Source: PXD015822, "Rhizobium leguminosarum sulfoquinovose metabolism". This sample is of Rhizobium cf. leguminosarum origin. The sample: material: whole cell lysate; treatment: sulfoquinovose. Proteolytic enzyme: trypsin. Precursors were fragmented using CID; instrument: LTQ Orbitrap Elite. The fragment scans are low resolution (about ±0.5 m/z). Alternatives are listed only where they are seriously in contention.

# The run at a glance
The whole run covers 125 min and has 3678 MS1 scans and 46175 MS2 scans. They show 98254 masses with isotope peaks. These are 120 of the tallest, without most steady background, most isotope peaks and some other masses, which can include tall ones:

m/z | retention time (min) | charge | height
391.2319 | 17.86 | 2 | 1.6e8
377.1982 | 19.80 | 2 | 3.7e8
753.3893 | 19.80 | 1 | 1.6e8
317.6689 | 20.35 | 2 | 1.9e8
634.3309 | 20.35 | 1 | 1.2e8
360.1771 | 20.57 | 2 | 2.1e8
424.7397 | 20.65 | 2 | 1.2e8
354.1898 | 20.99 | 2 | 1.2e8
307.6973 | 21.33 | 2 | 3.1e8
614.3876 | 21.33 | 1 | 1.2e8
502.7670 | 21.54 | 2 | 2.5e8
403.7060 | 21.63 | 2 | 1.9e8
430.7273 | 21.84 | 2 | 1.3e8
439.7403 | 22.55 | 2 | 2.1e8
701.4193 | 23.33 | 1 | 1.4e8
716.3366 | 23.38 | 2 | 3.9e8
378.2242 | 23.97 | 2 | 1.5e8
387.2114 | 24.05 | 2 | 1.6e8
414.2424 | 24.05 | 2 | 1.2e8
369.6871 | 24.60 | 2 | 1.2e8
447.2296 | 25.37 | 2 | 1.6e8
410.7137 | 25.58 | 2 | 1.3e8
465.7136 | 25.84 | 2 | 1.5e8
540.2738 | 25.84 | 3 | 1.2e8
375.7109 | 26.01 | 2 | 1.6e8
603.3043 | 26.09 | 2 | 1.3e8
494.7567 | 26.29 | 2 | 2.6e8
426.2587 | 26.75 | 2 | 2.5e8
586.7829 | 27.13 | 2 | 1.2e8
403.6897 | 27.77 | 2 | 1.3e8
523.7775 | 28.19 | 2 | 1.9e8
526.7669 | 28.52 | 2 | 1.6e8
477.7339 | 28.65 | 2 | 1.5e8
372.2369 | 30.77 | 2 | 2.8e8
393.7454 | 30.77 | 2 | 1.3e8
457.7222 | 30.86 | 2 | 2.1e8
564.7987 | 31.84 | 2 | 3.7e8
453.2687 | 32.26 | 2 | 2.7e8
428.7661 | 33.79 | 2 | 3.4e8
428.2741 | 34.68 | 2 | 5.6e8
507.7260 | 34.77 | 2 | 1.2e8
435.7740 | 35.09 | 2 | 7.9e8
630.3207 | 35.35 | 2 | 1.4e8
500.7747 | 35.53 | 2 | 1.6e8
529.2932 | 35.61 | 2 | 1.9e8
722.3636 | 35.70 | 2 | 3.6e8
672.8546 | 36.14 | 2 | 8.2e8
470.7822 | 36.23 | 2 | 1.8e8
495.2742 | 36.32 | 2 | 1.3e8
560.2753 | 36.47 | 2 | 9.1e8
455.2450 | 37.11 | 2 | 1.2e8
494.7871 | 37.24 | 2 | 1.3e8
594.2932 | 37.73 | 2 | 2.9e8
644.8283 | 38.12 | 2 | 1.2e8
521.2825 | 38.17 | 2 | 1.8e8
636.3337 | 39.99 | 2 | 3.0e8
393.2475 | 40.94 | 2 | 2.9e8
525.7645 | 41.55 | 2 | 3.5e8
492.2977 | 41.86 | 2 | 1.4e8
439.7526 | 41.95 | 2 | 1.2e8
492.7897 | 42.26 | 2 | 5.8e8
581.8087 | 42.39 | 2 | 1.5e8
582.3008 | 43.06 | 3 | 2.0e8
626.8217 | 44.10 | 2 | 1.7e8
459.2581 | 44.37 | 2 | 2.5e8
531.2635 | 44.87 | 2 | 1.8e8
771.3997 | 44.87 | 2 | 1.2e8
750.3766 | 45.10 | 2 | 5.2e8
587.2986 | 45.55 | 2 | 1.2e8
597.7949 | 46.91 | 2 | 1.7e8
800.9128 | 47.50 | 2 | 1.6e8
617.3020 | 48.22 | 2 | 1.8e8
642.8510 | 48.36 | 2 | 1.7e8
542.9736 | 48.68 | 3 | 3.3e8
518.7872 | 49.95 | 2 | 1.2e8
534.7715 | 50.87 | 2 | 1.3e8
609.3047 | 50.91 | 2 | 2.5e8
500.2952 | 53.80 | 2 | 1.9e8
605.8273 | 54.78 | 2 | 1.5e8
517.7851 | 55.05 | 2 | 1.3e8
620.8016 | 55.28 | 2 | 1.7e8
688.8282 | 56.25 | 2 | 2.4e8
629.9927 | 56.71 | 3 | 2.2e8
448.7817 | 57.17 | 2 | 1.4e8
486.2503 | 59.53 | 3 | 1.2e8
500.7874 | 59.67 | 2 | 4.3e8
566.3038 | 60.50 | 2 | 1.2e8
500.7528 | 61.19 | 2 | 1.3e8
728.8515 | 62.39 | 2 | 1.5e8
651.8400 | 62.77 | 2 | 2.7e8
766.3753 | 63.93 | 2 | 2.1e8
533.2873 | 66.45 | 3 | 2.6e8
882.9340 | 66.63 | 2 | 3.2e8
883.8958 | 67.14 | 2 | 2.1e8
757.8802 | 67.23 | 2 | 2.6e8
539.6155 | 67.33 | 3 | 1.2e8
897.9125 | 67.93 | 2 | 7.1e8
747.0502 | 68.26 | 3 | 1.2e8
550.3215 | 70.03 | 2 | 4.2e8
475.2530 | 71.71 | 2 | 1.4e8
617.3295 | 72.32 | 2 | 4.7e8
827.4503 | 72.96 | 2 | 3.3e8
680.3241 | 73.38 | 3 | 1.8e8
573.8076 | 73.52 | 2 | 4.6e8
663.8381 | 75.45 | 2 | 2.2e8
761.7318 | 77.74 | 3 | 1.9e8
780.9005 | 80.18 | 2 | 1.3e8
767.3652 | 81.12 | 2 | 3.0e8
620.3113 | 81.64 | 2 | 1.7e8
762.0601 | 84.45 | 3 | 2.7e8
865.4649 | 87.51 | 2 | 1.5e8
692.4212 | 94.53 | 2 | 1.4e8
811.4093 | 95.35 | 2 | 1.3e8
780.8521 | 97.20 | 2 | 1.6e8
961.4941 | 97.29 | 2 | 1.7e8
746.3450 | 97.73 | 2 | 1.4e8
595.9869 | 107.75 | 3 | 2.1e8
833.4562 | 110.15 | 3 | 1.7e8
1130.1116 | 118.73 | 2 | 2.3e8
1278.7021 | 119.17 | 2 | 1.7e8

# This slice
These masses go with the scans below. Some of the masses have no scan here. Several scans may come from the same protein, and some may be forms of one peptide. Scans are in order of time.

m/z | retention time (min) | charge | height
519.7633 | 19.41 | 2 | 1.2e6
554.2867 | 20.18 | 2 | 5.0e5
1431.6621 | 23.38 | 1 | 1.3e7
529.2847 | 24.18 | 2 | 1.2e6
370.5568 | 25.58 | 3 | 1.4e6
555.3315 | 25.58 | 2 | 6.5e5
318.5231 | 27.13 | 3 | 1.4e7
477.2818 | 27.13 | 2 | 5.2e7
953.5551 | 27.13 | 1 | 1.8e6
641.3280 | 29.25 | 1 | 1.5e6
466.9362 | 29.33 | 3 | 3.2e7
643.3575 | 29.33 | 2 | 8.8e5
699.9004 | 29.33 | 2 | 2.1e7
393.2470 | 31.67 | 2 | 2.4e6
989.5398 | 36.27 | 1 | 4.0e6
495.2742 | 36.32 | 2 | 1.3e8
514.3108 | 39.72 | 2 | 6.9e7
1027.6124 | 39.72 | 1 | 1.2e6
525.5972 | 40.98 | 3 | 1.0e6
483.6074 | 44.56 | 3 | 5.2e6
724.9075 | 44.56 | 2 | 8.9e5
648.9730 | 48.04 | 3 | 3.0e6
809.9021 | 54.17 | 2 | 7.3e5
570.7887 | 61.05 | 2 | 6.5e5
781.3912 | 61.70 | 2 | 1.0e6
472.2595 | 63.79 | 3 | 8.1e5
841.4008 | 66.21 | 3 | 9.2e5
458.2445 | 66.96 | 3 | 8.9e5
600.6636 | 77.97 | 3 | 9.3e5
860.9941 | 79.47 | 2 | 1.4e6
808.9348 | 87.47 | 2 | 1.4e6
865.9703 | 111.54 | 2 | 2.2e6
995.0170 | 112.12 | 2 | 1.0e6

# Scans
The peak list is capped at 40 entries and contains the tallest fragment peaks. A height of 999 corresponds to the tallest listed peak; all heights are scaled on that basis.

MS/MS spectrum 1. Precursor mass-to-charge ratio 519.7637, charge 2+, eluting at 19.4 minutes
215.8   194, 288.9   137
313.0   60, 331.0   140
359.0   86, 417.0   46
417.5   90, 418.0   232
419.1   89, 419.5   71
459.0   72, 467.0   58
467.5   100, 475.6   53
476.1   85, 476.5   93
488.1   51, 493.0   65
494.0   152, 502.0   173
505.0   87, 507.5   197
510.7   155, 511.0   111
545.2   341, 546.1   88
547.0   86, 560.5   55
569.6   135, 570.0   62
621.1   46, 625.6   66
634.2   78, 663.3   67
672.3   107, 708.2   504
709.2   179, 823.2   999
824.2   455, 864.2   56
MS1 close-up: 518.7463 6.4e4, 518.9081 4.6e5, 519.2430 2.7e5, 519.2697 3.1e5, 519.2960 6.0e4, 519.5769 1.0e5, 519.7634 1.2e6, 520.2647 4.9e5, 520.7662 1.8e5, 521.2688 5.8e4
Best match: SKDYGEIAR
Posterior probability: 0.99
Source protein: Chorismate synthase (aroC, B5ZST4, Rhizobium leguminosarum)
Ion assignments: [(823.2, "y7"), (708.2, "y6"), (824.2, "y7 isotope"), (545.2, "y5"), (215.8, "b2"), (709.2, "y6 isotope"), (510.7, "precursor-H2O²⁺"), (494.0, "b4"), (331.0, "b3"), (546.1, "y5 isotope"), (359.0, "y3"), (476.1, "y8²⁺ or b4-H2O"), (313.0, "b3-H2O"), (864.2, "b8"), (488.1, "y4")]

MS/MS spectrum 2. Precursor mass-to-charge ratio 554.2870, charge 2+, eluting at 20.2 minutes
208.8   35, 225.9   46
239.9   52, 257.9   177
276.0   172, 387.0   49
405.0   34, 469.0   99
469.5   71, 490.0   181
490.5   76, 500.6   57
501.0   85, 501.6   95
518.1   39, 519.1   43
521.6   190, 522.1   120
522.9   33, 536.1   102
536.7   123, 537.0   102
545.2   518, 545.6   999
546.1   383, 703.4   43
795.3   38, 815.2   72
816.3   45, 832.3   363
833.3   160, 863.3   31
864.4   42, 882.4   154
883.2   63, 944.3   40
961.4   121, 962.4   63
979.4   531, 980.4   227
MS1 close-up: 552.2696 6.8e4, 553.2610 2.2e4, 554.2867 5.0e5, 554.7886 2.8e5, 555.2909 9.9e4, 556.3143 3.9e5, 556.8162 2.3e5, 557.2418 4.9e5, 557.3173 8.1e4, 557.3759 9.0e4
Best match: KPSNYLEEK
Posterior probability: 0.98
Source protein: Magnesium transport protein CorA (BMW22_17090, A0A1L3ZBZ2, Rhizobium leguminosarum)
Ion assignments: [(545.6, "precursor-H2O²⁺"), (979.4, "y8"), (832.3, "b7"), (980.4, "y8 isotope"), (490.0, "y8²⁺"), (276.0, "y2"), (833.3, "b7 isotope"), (882.4, "y7"), (961.4, "b8"), (883.2, "y7 isotope"), (703.4, "b6"), (864.4, "y7-H2O"), (944.3, "b8-NH3"), (518.1, "y4"), (795.3, "y6"), (405.0, "y3")]

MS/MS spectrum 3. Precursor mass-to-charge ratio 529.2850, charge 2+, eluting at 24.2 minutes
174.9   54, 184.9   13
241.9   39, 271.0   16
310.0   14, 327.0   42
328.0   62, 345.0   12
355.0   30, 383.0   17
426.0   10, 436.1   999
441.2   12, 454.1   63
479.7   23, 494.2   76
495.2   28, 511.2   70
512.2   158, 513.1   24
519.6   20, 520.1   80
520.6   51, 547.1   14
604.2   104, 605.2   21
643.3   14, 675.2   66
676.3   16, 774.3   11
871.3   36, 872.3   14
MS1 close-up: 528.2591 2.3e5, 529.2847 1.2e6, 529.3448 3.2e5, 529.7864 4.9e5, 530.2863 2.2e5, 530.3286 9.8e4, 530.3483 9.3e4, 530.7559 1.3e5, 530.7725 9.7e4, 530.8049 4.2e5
Best match: VSPVAGDASVR
Posterior probability: 0.99
Source protein: 4-hydroxythreonine-4-phosphate dehydrogenase (GGE66_004348, A0A7W9ZXC9, Rhizobium leguminosarum)
Ion assignments: [(436.1, "y9²⁺ or b5-H2O"), (604.2, "y6"), (520.1, "precursor-H2O²⁺"), (494.2, "b6-NH3"), (511.2, "b6"), (675.2, "y7"), (454.1, "b5"), (174.9, "y1"), (871.3, "y9"), (355.0, "a4"), (495.2, "b6-NH3 isotope"), (479.7, "y10²⁺"), (605.2, "y6 isotope"), (676.3, "y7 isotope"), (872.3, "y9 isotope")]

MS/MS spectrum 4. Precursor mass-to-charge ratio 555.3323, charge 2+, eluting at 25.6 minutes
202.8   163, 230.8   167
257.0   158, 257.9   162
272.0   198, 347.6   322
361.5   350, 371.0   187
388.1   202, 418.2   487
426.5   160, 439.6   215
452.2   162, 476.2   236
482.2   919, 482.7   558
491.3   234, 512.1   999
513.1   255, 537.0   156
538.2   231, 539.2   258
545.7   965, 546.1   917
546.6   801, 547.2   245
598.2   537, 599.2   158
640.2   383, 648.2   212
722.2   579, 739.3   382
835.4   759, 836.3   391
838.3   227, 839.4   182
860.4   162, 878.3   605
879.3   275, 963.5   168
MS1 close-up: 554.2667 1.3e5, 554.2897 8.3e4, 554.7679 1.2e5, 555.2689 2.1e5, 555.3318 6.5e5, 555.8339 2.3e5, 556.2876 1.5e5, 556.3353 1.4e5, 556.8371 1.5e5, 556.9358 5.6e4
Best match: RFAHPLLQK
Posterior probability: 0.90
Source protein: Small ribosomal subunit protein uS17 (rpsQ, B5ZYU4, Rhizobium leguminosarum)
Ion assignments: [(512.1, "b4"), (482.2, "b8²⁺"), (546.1, "precursor-H2O²⁺"), (835.4, "b7"), (722.2, "b6"), (598.2, "y5"), (418.2, "b7²⁺"), (836.3, "b7 isotope"), (513.1, "b4 isotope"), (388.1, "y3"), (371.0, "y3-NH3"), (963.5, "b8"), (257.9, "y2-NH3"), (599.2, "y5 isotope"), (257.0, "y2-H2O")]

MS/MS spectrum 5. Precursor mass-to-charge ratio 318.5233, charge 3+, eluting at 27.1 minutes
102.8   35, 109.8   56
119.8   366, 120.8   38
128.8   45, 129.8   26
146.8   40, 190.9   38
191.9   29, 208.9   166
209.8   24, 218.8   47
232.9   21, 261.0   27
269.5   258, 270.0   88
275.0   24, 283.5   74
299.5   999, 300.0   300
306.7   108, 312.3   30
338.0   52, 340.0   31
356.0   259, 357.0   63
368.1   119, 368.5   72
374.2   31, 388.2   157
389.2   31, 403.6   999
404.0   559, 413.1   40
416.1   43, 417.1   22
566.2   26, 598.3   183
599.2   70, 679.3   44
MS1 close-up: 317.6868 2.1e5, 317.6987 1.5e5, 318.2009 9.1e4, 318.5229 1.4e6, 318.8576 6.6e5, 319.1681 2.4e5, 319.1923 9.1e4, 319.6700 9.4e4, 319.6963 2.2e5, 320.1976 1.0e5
Against scan 4, this peptide measures about 156.10 Da lighter. Shared peaks include scan 4's y3 and y5. Shifted by that mass: that scan's b4 to 356.0 (b3 here), b6 to 566.2 (b5 here), b7 to 679.3 (b6 here).
Best match: FAHPLLQK
Posterior probability: 0.99
Source protein: Small ribosomal subunit protein uS17 (rpsQ, B5ZYU4, Rhizobium leguminosarum)
Ion assignments: [(403.6, "y7²⁺"), (299.5, "y5²⁺"), (119.8, "imm F"), (356.0, "b3"), (269.5, "y7³⁺"), (598.3, "y5"), (388.2, "y3"), (368.1, "y6²⁺"), (283.5, "b5²⁺"), (599.2, "y5 isotope"), (357.0, "b3 isotope"), (338.0, "b3-H2O"), (679.3, "b6"), (146.8, "y1"), (389.2, "y3 isotope"), (566.2, "b5"), (275.0, "y2")]

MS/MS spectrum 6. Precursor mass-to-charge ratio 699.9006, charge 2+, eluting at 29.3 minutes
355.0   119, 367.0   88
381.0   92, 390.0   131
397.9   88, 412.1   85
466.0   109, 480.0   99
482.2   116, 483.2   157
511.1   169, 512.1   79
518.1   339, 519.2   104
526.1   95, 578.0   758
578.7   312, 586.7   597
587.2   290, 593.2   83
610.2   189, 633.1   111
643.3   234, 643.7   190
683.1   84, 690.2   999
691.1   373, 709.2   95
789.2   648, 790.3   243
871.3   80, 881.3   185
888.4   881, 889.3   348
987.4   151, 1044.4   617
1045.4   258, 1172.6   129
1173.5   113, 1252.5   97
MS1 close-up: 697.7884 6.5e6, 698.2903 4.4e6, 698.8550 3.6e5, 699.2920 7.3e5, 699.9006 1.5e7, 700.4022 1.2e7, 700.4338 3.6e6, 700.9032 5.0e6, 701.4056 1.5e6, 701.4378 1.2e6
Best match: ILQGVVVGDKNEK
Posterior probability: 0.99
Source protein: Small ribosomal subunit protein uS17 (rpsQ, B5ZYU4, Rhizobium leguminosarum)
Ion assignments: [(690.2, "y6"), (888.4, "y8"), (789.2, "y7"), (1044.4, "y10"), (586.7, "y11²⁺"), (889.3, "y8 isotope"), (518.1, "y4"), (1045.4, "y10 isotope"), (790.3, "y7 isotope"), (643.3, "y12²⁺"), (610.2, "b6"), (881.3, "b9"), (511.1, "b5"), (483.2, "a5"), (987.4, "y9"), (390.0, "y3"), (1172.6, "y11"), (355.0, "b3"), (1173.5, "y11 isotope"), (633.1, "y5"), (519.2, "y4 isotope"), (1252.5, "b12"), (709.2, "b7"), (412.1, "b4"), (593.2, "b6-NH3"), (871.3, "y8-NH3")]

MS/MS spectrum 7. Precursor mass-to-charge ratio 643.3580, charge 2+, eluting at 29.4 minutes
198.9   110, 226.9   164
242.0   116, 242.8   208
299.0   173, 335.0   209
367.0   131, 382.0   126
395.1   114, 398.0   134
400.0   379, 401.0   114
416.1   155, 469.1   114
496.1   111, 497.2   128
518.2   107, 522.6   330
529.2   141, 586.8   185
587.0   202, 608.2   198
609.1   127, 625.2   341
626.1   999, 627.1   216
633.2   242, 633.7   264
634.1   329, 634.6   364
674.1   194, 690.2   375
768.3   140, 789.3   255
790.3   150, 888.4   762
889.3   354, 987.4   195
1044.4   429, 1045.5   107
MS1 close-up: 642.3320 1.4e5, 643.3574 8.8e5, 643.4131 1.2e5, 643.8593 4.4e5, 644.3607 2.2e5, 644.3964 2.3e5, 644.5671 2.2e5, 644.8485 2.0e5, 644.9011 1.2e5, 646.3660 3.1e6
Relative to scan 6, this peptide measures about 113.09 Da lighter. The two peak together, so the shorter may have broken off the longer in the ion source. The peaks in common include scan 6's y4, y5, y6, y7, y8, y9, y10 and y11²⁺. Shifted by that mass: scan 6's b3 to 242.0 (b2 here), b4 to 299.0 (b3 here), b5 to 398.0 (b4 here), b6 to 497.2 (b5 here), b9 to 768.3 (b8 here).
Best match: LQGVVVGDKNEK
Posterior probability: 0.99
Source protein: Small ribosomal subunit protein uS17 (rpsQ, B5ZYU4, Rhizobium leguminosarum)
Ion assignments: [(888.4, "y8"), (1044.4, "y10"), (690.2, "y6"), (634.6, "precursor-H2O²⁺"), (889.3, "y8 isotope"), (522.6, "y10²⁺"), (789.3, "y7"), (633.2, "y5"), (987.4, "y9"), (586.8, "y11²⁺"), (299.0, "b3"), (790.3, "y7 isotope"), (768.3, "b8"), (398.0, "b4"), (497.2, "b5"), (242.0, "b2"), (395.1, "y7²⁺"), (469.1, "a5"), (518.2, "y4"), (1045.5, "y10 isotope")]

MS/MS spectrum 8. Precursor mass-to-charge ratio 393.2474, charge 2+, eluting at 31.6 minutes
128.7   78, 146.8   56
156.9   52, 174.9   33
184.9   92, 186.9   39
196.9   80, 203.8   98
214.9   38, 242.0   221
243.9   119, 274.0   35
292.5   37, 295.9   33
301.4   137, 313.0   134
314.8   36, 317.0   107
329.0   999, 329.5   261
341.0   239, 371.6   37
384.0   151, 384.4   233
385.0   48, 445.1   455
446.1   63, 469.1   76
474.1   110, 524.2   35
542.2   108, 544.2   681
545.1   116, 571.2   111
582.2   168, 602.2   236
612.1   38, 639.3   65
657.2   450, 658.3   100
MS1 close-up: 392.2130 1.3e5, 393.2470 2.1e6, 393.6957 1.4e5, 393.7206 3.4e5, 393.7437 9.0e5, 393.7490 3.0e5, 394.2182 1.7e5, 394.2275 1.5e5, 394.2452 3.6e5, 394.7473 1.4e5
Best match: GALVQIGK
Posterior probability: 0.99
Source protein: Chorismate synthase (aroC, B5ZST4, Rhizobium leguminosarum)
Ion assignments: [(329.0, "y6²⁺"), (544.2, "y5"), (445.1, "y4"), (657.2, "y6"), (341.0, "b4"), (242.0, "b3"), (582.2, "b6"), (384.0, "precursor-H2O²⁺"), (545.1, "y5 isotope"), (317.0, "y3"), (658.3, "y6 isotope"), (203.8, "y2"), (469.1, "b5"), (639.3, "b7"), (446.1, "y4 isotope"), (146.8, "y1"), (186.9, "y2-NH3")]

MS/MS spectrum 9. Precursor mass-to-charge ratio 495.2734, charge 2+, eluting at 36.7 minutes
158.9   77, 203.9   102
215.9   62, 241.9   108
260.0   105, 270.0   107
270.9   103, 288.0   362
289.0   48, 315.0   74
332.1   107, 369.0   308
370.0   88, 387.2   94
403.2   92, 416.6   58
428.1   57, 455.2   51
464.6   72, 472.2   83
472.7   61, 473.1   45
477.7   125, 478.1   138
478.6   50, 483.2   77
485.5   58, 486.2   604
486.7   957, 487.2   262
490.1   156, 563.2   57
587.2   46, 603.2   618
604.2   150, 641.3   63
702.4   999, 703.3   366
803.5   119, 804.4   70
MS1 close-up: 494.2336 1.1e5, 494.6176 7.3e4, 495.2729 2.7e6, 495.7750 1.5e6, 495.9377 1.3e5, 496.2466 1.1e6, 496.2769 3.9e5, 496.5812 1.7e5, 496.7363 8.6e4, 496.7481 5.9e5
Best match: WTVISAQGK
Posterior probability: 0.99
Source protein: a variant or close relative of Small ribosomal subunit protein uS17 (rpsQ, B5ZYU4, Rhizobium leguminosarum)
Ion assignments: [(702.4, "y7"), (603.2, "y6"), (486.2, "precursor-H2O²⁺"), (703.3, "y7 isotope"), (288.0, "b2"), (369.0, "b3-H2O"), (490.1, "y5"), (604.2, "y6 isotope"), (803.5, "y8"), (332.1, "y3"), (270.0, "b2-H2O"), (260.0, "a2"), (203.9, "y2"), (387.2, "b3"), (403.2, "y4"), (370.0, "b3-H2O isotope"), (472.2, "a4 or y5-H2O"), (483.2, "b4-NH3"), (315.0, "y3-NH3"), (804.4, "y8 isotope"), (587.2, "b5")]

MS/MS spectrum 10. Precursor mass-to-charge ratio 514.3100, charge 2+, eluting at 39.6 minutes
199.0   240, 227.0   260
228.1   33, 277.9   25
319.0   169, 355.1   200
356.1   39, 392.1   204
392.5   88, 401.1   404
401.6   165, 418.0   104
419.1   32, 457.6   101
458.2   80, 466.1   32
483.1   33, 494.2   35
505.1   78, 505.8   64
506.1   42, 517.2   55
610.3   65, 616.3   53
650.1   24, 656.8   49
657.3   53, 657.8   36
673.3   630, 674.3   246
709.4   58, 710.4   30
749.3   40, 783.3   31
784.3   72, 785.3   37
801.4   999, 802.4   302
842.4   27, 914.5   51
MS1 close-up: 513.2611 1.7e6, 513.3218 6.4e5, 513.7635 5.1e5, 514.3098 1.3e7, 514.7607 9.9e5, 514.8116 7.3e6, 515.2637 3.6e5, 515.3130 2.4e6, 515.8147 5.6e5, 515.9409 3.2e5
Against scan 6, the neutral mass is about 371.18 Da lighter. Recurring here: scan 6's b3, b6 and b7. Moved by the same mass: scan 6's y6 to 319.0 (y3 here), y7 to 418.0 (y4 here), y8 to 517.2 (y5 here), y9 to 616.3 (y6 here), y10 to 673.3 (y7 here).
Best match: ILQGVVVGDK
Posterior probability: 0.99
Source protein: Small ribosomal subunit protein uS17 (rpsQ, B5ZYU4, Rhizobium leguminosarum)
Ion assignments: [(801.4, "y8"), (673.3, "y7"), (802.4, "y8 isotope"), (227.0, "b2"), (674.3, "y7 isotope"), (199.0, "a2"), (392.1, "y8-H2O²⁺"), (355.1, "b3"), (319.0, "y3"), (401.6, "y8²⁺"), (418.0, "y4"), (457.6, "y9²⁺"), (784.3, "y8-NH3"), (610.3, "b6"), (709.4, "b7"), (517.2, "y5"), (616.3, "y6"), (914.5, "y9"), (749.3, "b8-NH3"), (356.1, "b3 isotope"), (785.3, "y8-NH3 isotope"), (494.2, "b5-NH3"), (419.1, "y4 isotope"), (783.3, "y8-H2O"), (710.4, "b7 isotope")]

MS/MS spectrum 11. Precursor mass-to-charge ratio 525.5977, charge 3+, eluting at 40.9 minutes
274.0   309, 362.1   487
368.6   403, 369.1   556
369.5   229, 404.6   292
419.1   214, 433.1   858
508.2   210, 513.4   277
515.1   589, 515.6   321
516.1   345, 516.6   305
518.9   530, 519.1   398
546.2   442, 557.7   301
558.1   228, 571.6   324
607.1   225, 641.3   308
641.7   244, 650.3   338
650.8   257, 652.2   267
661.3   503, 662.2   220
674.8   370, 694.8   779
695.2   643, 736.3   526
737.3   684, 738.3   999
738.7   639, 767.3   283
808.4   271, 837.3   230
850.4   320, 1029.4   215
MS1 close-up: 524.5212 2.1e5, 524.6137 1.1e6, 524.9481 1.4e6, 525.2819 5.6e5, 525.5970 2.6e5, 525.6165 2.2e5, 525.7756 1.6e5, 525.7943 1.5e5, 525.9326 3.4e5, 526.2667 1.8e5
Best match: VSVDHGTAFDIAGTGK
Posterior probability: 0.99
Source protein: 4-hydroxythreonine-4-phosphate dehydrogenase (GGE66_004348, A0A7W9ZXC9, Rhizobium leguminosarum)
Ion assignments: [(738.3, "y15²⁺"), (433.1, "y5"), (694.8, "y14²⁺"), (515.1, "b10²⁺"), (661.3, "y7"), (362.1, "y4"), (546.2, "y6"), (519.1, "y11²⁺"), (571.6, "b11²⁺"), (404.6, "y8²⁺"), (767.3, "b8"), (808.4, "y8"), (607.1, "b12²⁺"), (662.2, "y7 isotope"), (1029.4, "b10")]

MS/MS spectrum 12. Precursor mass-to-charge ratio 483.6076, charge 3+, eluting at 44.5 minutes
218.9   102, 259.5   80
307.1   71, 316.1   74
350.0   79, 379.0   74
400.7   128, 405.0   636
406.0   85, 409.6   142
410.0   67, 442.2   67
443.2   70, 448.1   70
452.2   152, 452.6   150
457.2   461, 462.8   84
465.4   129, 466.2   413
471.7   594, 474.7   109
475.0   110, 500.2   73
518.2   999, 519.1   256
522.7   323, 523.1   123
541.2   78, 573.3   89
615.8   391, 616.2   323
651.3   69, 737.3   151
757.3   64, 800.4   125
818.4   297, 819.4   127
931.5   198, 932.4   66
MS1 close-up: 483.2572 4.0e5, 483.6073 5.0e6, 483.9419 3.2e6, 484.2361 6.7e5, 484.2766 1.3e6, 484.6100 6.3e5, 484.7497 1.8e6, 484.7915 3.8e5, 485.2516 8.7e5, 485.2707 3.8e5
Best match: FAVKPTSSILTER
Posterior probability: 0.99
Source protein: Chorismate synthase (aroC, B5ZST4, Rhizobium leguminosarum)
Ion assignments: [(518.2, "y4"), (405.0, "y3"), (457.2, "b9-H2O²⁺"), (466.2, "b9²⁺"), (615.8, "y11²⁺"), (522.7, "b10²⁺"), (818.4, "b8"), (519.1, "y4 isotope"), (931.5, "b9"), (409.6, "b8²⁺"), (400.7, "b8-H2O²⁺"), (819.4, "b8 isotope"), (800.4, "b8-H2O"), (218.9, "b2"), (573.3, "b11²⁺"), (406.0, "y3 isotope"), (259.5, "y4²⁺"), (316.1, "y5²⁺"), (500.2, "y4-H2O"), (651.3, "y12²⁺"), (932.4, "b9 isotope")]

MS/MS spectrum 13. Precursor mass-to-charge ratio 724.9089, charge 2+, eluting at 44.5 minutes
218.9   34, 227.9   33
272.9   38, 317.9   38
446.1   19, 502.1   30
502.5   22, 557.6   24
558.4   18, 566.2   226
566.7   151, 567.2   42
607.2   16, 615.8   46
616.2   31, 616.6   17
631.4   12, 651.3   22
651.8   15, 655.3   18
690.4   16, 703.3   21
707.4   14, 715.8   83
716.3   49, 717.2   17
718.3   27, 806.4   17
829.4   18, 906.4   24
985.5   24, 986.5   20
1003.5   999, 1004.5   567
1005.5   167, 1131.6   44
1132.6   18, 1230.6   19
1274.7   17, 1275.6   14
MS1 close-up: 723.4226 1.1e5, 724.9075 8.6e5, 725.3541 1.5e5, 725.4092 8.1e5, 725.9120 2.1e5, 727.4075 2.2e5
Same neutral mass as scan 12, at another charge and at about the same time. Recurring here: that scan's b2, y11²⁺ and y12²⁺.
Best match: FAVKPTSSILTER
Posterior probability: 0.99
Source protein: Chorismate synthase (aroC, B5ZST4, Rhizobium leguminosarum)
Ion assignments: [(1003.5, "y9"), (1004.5, "y9 isotope"), (566.2, "y10²⁺"), (715.8, "precursor-H2O²⁺"), (615.8, "y11²⁺"), (1131.6, "y10"), (317.9, "b3"), (218.9, "b2"), (502.1, "y9²⁺"), (718.3, "y6"), (906.4, "y8"), (985.5, "y9-H2O"), (651.3, "y12²⁺"), (703.3, "a7"), (1132.6, "y10 isotope")]

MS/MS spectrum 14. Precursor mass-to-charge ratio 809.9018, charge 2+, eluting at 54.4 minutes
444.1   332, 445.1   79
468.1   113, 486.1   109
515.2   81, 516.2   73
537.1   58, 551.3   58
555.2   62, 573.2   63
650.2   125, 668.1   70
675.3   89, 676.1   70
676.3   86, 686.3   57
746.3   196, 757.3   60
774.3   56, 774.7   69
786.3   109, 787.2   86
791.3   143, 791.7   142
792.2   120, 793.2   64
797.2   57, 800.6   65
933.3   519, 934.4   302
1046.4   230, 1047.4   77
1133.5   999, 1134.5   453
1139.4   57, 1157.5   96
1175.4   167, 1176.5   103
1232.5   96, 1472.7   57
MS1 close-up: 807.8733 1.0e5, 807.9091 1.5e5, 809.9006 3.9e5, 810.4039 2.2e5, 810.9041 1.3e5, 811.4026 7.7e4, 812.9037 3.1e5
Best match: IGDTVSIEEC(+57.02)APISK
Posterior probability: 0.99
Source protein: Small ribosomal subunit protein uS17 (rpsQ, B5ZYU4, Rhizobium leguminosarum)
Ion assignments: [(1133.5, "y10"), (933.3, "y8"), (1134.5, "y10 isotope"), (444.1, "y4"), (934.4, "y8 isotope"), (1046.4, "y9"), (1175.4, "b11"), (468.1, "b5-H2O"), (786.3, "y7-H2O"), (486.1, "b5"), (1176.5, "b11 isotope"), (1232.5, "y11"), (1157.5, "b11-H2O"), (675.3, "y6"), (515.2, "y5"), (445.1, "y4 isotope"), (1047.4, "y9 isotope"), (668.1, "b7-H2O"), (800.6, "precursor-H2O²⁺"), (573.2, "b6"), (555.2, "b6-H2O"), (686.3, "b7"), (1472.7, "b14"), (797.2, "b8-H2O")]

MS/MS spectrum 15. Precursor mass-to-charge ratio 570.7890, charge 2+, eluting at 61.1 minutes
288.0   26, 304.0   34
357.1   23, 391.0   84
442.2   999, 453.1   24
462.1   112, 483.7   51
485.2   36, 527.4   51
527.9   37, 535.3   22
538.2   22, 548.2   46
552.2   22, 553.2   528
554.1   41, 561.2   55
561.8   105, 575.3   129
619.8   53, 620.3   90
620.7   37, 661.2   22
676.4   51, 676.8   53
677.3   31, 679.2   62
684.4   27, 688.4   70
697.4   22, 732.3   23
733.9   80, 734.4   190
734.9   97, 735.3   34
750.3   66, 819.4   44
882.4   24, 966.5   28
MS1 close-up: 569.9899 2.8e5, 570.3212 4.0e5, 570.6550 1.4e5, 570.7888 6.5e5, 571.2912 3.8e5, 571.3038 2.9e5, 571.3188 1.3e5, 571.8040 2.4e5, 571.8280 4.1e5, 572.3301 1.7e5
Best match: SSFMLLASER
Posterior probability: 0.99
Source protein: 4-hydroxythreonine-4-phosphate dehydrogenase (GGE66_004348, A0A7W9ZXC9, Rhizobium leguminosarum)
Ion assignments: [(575.3, "y5"), (462.1, "y4"), (561.8, "precursor-H2O²⁺"), (391.0, "y3"), (688.4, "y6"), (750.3, "b7"), (679.2, "b6"), (548.2, "b5-H2O"), (453.1, "b4"), (732.3, "b7-H2O"), (538.2, "a5"), (661.2, "b6-H2O")]

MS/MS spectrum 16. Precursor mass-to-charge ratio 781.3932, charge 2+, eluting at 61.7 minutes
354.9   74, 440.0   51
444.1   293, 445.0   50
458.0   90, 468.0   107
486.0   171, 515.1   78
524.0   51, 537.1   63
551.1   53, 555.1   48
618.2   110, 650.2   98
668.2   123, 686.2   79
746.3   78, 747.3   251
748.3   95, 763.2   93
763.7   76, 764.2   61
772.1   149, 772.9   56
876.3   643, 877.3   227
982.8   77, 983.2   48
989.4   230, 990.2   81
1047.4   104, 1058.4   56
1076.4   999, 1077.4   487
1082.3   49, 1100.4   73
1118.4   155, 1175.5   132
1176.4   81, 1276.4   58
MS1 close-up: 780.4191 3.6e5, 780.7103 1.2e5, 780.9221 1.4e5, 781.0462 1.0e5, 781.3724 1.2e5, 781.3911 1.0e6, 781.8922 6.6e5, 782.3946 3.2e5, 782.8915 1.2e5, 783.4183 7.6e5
Against scan 14, this peptide measures about 57.02 Da lighter. Shared peaks include scan 14's b7, y4 and y5. Moved by the same mass: scan 14's b11 to 1118.4, y6 to 618.2, y8 to 876.3, y9 to 989.4, y10 to 1076.4.
Best match: IGDTVSIEECAPISK
Posterior probability: 0.99
Source protein: Small ribosomal subunit protein uS17 (rpsQ, B5ZYU4, Rhizobium leguminosarum)
Ion assignments: [(1076.4, "y10"), (876.3, "y8"), (1077.4, "y10 isotope"), (444.1, "y4"), (747.3, "y7"), (989.4, "y9"), (877.3, "y8 isotope"), (486.0, "b5 or y9-H2O²⁺"), (1118.4, "b11"), (772.1, "precursor-H2O²⁺"), (1175.5, "y11"), (668.2, "b7-H2O"), (618.2, "y6"), (468.0, "b5-H2O"), (1047.4, "b10"), (748.3, "y7 isotope"), (990.2, "y9 isotope"), (1176.4, "y11 isotope"), (686.2, "b7"), (515.1, "y5"), (1100.4, "b11-H2O"), (1276.4, "y12"), (1058.4, "y10-H2O"), (445.0, "y4 isotope"), (555.1, "b6-H2O")]

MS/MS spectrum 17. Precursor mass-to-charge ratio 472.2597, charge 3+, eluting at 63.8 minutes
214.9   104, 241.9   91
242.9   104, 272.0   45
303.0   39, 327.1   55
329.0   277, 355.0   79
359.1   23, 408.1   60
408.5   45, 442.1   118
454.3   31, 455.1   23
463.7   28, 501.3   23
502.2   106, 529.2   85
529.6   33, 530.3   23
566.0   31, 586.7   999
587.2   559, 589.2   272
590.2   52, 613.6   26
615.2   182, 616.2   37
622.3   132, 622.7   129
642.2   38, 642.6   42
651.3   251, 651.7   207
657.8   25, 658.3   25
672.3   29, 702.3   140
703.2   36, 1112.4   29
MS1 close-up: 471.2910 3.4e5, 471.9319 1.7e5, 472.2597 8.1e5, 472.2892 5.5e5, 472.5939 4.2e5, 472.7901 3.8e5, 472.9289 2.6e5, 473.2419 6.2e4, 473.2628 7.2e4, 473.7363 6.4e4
Best match: LEDLQVWLDKR
Posterior probability: 0.75
Source protein: Chorismate synthase (aroC, B5ZST4, Rhizobium leguminosarum), if the peptide is right
Ion assignments: [(586.7, "y9²⁺"), (651.3, "y10²⁺"), (242.9, "b2"), (529.2, "y8²⁺"), (303.0, "y2"), (1112.4, "b9"), (359.1, "y5²⁺")]

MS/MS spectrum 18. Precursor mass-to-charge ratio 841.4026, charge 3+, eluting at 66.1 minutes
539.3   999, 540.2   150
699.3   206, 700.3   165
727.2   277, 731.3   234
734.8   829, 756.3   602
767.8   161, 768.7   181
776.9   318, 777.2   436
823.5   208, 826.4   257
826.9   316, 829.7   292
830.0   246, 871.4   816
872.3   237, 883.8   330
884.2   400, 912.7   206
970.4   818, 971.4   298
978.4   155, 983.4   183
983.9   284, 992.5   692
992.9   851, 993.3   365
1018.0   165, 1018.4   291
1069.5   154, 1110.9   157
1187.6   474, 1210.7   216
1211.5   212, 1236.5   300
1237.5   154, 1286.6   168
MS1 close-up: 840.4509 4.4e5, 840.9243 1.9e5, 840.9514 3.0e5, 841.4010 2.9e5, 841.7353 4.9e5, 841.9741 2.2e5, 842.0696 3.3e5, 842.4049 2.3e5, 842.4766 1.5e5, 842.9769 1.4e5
Best match: VTTWGESHGPALGC(+57.02)VVDGC(+57.02)PPGLR
Posterior probability: 0.90
Source protein: Chorismate synthase (aroC, B5ZST4, Rhizobium leguminosarum)
Ion assignments: [(539.3, "y5"), (992.9, "b19²⁺"), (970.4, "y9"), (871.4, "y8"), (756.3, "y7"), (777.2, "b15²⁺"), (884.2, "b17²⁺"), (826.9, "b16²⁺"), (1236.5, "b12"), (971.4, "y9 isotope"), (1018.4, "y20²⁺"), (872.3, "y8 isotope"), (912.7, "b18²⁺"), (699.3, "y6"), (983.4, "b19-H2O²⁺"), (1286.6, "y12"), (767.8, "b15-H2O²⁺"), (1110.9, "y21²⁺"), (1069.5, "y10"), (1237.5, "b12 isotope"), (540.2, "y5 isotope")]

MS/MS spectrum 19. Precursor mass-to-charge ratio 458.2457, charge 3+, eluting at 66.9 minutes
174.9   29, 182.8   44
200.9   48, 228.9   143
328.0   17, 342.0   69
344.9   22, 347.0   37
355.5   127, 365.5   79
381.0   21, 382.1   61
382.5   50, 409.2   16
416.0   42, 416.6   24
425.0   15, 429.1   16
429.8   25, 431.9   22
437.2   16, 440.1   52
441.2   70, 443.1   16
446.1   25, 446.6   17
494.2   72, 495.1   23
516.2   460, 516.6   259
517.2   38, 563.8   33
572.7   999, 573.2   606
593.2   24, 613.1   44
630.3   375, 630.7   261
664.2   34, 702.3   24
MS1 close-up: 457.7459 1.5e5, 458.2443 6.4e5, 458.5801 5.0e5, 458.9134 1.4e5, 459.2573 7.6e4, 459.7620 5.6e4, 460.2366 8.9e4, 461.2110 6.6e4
Best match: IDILSTHVFGDR
Posterior probability: 0.50
Also possible: LDILSTHVFGDR - 0.50
Source protein: Magnesium transport protein CorA (BMW22_17090, A0A1L3ZBZ2, Rhizobium leguminosarum)
Ion assignments (first sequence): [(572.7, "y10²⁺"), (516.2, "y9²⁺"), (630.3, "y11²⁺"), (228.9, "b2"), (365.5, "y6²⁺"), (494.2, "y4"), (342.0, "b3"), (440.1, "b8²⁺"), (416.0, "y7²⁺"), (347.0, "y3"), (174.9, "y1"), (593.2, "y5"), (495.1, "y4 isotope")]

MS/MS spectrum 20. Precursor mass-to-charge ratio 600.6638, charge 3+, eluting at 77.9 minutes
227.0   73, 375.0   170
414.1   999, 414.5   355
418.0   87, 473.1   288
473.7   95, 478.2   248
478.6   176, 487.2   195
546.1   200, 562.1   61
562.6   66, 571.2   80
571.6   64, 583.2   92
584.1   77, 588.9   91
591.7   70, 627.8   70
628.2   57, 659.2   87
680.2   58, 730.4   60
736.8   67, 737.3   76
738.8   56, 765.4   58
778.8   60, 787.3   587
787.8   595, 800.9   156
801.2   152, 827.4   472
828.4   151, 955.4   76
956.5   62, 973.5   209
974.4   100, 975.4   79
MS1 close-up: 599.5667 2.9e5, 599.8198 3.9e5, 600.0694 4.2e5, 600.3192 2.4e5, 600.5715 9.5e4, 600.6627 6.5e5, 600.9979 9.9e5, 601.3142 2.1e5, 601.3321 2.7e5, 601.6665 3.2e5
Best match: LLTFFHTIPAIQQDR
Posterior probability: 0.99
Source protein: Magnesium transport protein CorA (BMW22_17090, A0A1L3ZBZ2, Rhizobium leguminosarum)
Ion assignments: [(414.1, "y7²⁺"), (787.8, "y13²⁺"), (827.4, "y7"), (478.2, "b8-H2O²⁺"), (973.5, "b8"), (546.1, "y4"), (487.2, "b8²⁺"), (828.4, "y7 isotope"), (974.4, "b8 isotope"), (659.2, "y5"), (418.0, "y3"), (571.2, "b10²⁺"), (955.4, "b8-H2O"), (227.0, "b2"), (627.8, "b11²⁺"), (736.8, "y12²⁺"), (730.4, "y6")]

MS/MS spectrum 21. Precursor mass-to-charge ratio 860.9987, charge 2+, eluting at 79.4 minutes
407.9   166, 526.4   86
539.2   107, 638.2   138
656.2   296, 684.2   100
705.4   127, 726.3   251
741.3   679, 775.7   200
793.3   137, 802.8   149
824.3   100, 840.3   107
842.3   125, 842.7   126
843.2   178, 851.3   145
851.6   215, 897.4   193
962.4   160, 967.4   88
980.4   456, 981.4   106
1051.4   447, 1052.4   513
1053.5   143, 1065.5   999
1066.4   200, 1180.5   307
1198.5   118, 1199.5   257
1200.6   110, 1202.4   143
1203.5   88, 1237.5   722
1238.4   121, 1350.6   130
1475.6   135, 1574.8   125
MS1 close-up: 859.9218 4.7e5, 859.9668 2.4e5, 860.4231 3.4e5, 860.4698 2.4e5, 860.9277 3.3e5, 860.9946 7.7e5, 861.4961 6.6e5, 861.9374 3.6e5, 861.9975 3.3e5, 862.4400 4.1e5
Best match: VAVTLGDPAGVGPEVIVK
Posterior probability: 0.99
Source protein: 4-hydroxythreonine-4-phosphate dehydrogenase (GGE66_004348, A0A7W9ZXC9, Rhizobium leguminosarum)
Ion assignments: [(1065.5, "y11"), (1237.5, "y13"), (741.3, "y7"), (980.4, "b11"), (1180.5, "y12"), (656.2, "b7"), (726.3, "y15²⁺"), (1066.4, "y11 isotope"), (775.7, "y16²⁺"), (897.4, "y9"), (962.4, "b11-H2O"), (638.2, "b7-H2O"), (1475.6, "b16"), (1350.6, "y14"), (1574.8, "b17"), (1238.4, "y13 isotope"), (840.3, "y8"), (981.4, "b11 isotope"), (824.3, "b9"), (684.2, "y6")]

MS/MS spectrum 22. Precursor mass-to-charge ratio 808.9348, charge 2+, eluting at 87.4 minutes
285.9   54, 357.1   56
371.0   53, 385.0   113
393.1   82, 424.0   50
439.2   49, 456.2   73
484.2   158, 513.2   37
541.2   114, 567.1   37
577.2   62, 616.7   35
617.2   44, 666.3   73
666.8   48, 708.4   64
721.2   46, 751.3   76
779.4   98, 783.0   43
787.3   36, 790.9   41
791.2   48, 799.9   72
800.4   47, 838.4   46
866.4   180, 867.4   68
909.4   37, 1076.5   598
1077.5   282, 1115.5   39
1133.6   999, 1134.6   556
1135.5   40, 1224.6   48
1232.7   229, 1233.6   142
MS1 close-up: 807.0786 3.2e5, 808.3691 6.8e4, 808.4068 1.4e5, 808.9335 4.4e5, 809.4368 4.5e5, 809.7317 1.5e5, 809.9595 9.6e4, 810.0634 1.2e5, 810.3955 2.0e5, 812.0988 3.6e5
Best match: GIDVVGPISADTVFAR
Posterior probability: 0.99
Source protein: 4-hydroxythreonine-4-phosphate dehydrogenase (GGE66_004348, A0A7W9ZXC9, Rhizobium leguminosarum)
Ion assignments: [(1133.6, "y11"), (1076.5, "y10"), (1134.6, "y11 isotope"), (1077.5, "y10 isotope"), (1232.7, "y12"), (866.4, "y8"), (484.2, "b5"), (1233.6, "y12 isotope"), (541.2, "b6"), (385.0, "b4"), (779.4, "y7"), (393.1, "y3"), (751.3, "b8"), (666.3, "y13²⁺"), (456.2, "a5"), (799.9, "precursor-H2O²⁺"), (867.4, "y8 isotope"), (708.4, "y6"), (357.1, "a4"), (1224.6, "b13"), (838.4, "b9"), (1115.5, "y11-H2O"), (567.1, "y11²⁺"), (513.2, "a6"), (909.4, "b10"), (616.7, "y12²⁺")]

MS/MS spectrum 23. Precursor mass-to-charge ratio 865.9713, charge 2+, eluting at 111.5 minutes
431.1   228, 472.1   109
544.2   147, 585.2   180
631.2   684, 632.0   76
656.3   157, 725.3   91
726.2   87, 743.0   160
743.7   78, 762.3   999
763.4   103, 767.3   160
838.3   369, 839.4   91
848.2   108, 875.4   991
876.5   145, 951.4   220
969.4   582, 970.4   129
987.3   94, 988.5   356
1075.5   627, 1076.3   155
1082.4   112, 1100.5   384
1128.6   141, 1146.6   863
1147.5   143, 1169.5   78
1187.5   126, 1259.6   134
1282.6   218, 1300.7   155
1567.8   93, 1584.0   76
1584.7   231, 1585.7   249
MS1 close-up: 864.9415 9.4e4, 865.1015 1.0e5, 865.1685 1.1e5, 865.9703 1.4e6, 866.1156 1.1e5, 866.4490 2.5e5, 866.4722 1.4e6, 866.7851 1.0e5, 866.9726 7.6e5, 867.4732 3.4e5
Best match: LDQDIASLLMSINAVK
Posterior probability: 0.99
Source protein: Chorismate synthase (aroC, B5ZST4, Rhizobium leguminosarum)
Ion assignments: [(762.3, "y7"), (875.4, "y8"), (1146.6, "y11"), (631.2, "y6"), (1075.5, "y10"), (969.4, "b9"), (1100.5, "b10"), (838.3, "b8-H2O"), (988.5, "y9"), (1585.7, "b15 isotope"), (1584.7, "b15"), (431.1, "y4"), (951.4, "b9-H2O"), (1282.6, "b12-H2O"), (585.2, "b5"), (743.0, "y14-H2O²⁺"), (656.3, "b6"), (1300.7, "b12"), (544.2, "y5"), (876.5, "y8 isotope"), (1147.5, "y11 isotope"), (1128.6, "y11-H2O"), (1259.6, "y12"), (1187.5, "b11"), (1082.4, "b10-H2O"), (472.1, "b4"), (763.4, "y7 isotope"), (1567.8, "b15-NH3"), (839.4, "b8-H2O isotope"), (725.3, "b7-H2O"), (1169.5, "b11-H2O"), (632.0, "y6 isotope")]

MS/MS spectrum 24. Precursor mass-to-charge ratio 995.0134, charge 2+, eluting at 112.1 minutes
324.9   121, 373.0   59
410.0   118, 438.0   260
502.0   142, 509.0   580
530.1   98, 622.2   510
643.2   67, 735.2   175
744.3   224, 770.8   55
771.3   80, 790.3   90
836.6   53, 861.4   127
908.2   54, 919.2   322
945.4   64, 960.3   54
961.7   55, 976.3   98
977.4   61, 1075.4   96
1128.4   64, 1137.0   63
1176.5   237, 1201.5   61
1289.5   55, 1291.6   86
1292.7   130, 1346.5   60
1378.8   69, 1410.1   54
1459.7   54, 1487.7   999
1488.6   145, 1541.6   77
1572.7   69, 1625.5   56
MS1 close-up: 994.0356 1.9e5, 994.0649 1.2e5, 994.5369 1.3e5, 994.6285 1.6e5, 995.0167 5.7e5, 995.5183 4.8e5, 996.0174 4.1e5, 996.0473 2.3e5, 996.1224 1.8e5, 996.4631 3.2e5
Best match: ADTDVPTLTDVAFILAGNR
Posterior probability: 0.99
Source protein: Magnesium transport protein CorA (BMW22_17090, A0A1L3ZBZ2, Rhizobium leguminosarum)
Ion assignments: [(1487.7, "y14"), (1176.5, "y11"), (744.3, "y14²⁺"), (735.2, "y14-H2O²⁺"), (1488.6, "y14 isotope"), (502.0, "b5"), (861.4, "y8"), (530.1, "y5"), (1075.4, "y10"), (790.3, "y7"), (1572.7, "b15"), (643.2, "y6"), (1128.4, "b11"), (1346.5, "b13"), (1289.5, "y12"), (1459.7, "b14")]

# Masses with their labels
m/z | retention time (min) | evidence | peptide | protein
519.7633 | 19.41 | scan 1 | SKDYGEIAR | aroC
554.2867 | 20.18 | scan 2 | KPSNYLEEK | Magnesium transport protein CorA (A0A1L3ZBZ2)
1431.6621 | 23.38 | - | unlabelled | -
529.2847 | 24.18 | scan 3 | VSPVAGDASVR | 4-hydroxythreonine-4-phosphate dehydrogenase (A0A7W9ZXC9)
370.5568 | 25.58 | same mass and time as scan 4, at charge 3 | RFAHPLLQK | rpsQ
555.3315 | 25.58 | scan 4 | RFAHPLLQK | rpsQ
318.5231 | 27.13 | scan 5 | FAHPLLQK | rpsQ
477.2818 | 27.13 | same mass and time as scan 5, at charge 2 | FAHPLLQK | rpsQ
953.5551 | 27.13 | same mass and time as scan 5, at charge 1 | FAHPLLQK | rpsQ
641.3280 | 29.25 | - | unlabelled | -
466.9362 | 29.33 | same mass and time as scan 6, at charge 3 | ILQGVVVGDKNEK | rpsQ
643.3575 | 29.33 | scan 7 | LQGVVVGDKNEK | rpsQ
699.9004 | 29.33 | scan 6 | ILQGVVVGDKNEK | rpsQ
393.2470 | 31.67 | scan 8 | GALVQIGK | aroC
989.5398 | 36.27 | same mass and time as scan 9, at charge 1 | WTVISAQGK | a variant or close relative of rpsQ
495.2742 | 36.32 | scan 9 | WTVISAQGK | a variant or close relative of rpsQ
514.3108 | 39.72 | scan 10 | ILQGVVVGDK | rpsQ
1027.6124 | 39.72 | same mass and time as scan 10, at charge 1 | ILQGVVVGDK | rpsQ
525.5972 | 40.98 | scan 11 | VSVDHGTAFDIAGTGK | 4-hydroxythreonine-4-phosphate dehydrogenase (A0A7W9ZXC9)
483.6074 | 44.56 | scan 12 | FAVKPTSSILTER | aroC
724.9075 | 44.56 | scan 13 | FAVKPTSSILTER | aroC
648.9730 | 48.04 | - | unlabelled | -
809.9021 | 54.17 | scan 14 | IGDTVSIEEC(+57.02)APISK | rpsQ
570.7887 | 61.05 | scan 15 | SSFMLLASER | 4-hydroxythreonine-4-phosphate dehydrogenase (A0A7W9ZXC9)
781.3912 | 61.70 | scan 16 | IGDTVSIEECAPISK | rpsQ
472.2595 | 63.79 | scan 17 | LEDLQVWLDKR (uncertain) | aroC, if the peptide is right
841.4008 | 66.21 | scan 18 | VTTWGESHGPALGC(+57.02)VVDGC(+57.02)PPGLR | aroC
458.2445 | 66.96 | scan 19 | IDILSTHVFGDR (I or L uncertain) | Magnesium transport protein CorA (A0A1L3ZBZ2)
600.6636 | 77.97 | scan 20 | LLTFFHTIPAIQQDR | Magnesium transport protein CorA (A0A1L3ZBZ2)
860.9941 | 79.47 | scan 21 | VAVTLGDPAGVGPEVIVK | 4-hydroxythreonine-4-phosphate dehydrogenase (A0A7W9ZXC9)
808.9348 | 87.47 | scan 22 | GIDVVGPISADTVFAR | 4-hydroxythreonine-4-phosphate dehydrogenase (A0A7W9ZXC9)
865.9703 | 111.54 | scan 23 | LDQDIASLLMSINAVK | aroC
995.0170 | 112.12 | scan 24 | ADTDVPTLTDVAFILAGNR | Magnesium transport protein CorA (A0A1L3ZBZ2)

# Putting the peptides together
- Scans 1, 8, 12, 13, 18 and 23: 5 peptides of Chorismate synthase (aroC, B5ZST4, Rhizobium leguminosarum). These scans cover residues 12-35, 98-106, 158-165, 231-246 and 300-312 of its 365 residues. Scan 17 may belong here too.
- Scans 2, 19, 20 and 24: 4 peptides of Magnesium transport protein CorA (BMW22_17090, A0A1L3ZBZ2, Rhizobium leguminosarum). These scans cover residues 90-108, 163-174, 180-188 and 212-226 of its 332 residues.
- Scans 3, 11, 15, 21 and 22: 5 peptides of 4-hydroxythreonine-4-phosphate dehydrogenase (GGE66_004348, A0A7W9ZXC9, Rhizobium leguminosarum). These scans cover residues 7-24, 87-97, 146-155, 233-248 and 289-304 of its 335 residues.
- Scans 4, 5, 6, 7, 9, 10, 14 and 16: 7 peptides of Small ribosomal subunit protein uS17 (rpsQ, B5ZYU4, Rhizobium leguminosarum) or of its close relatives.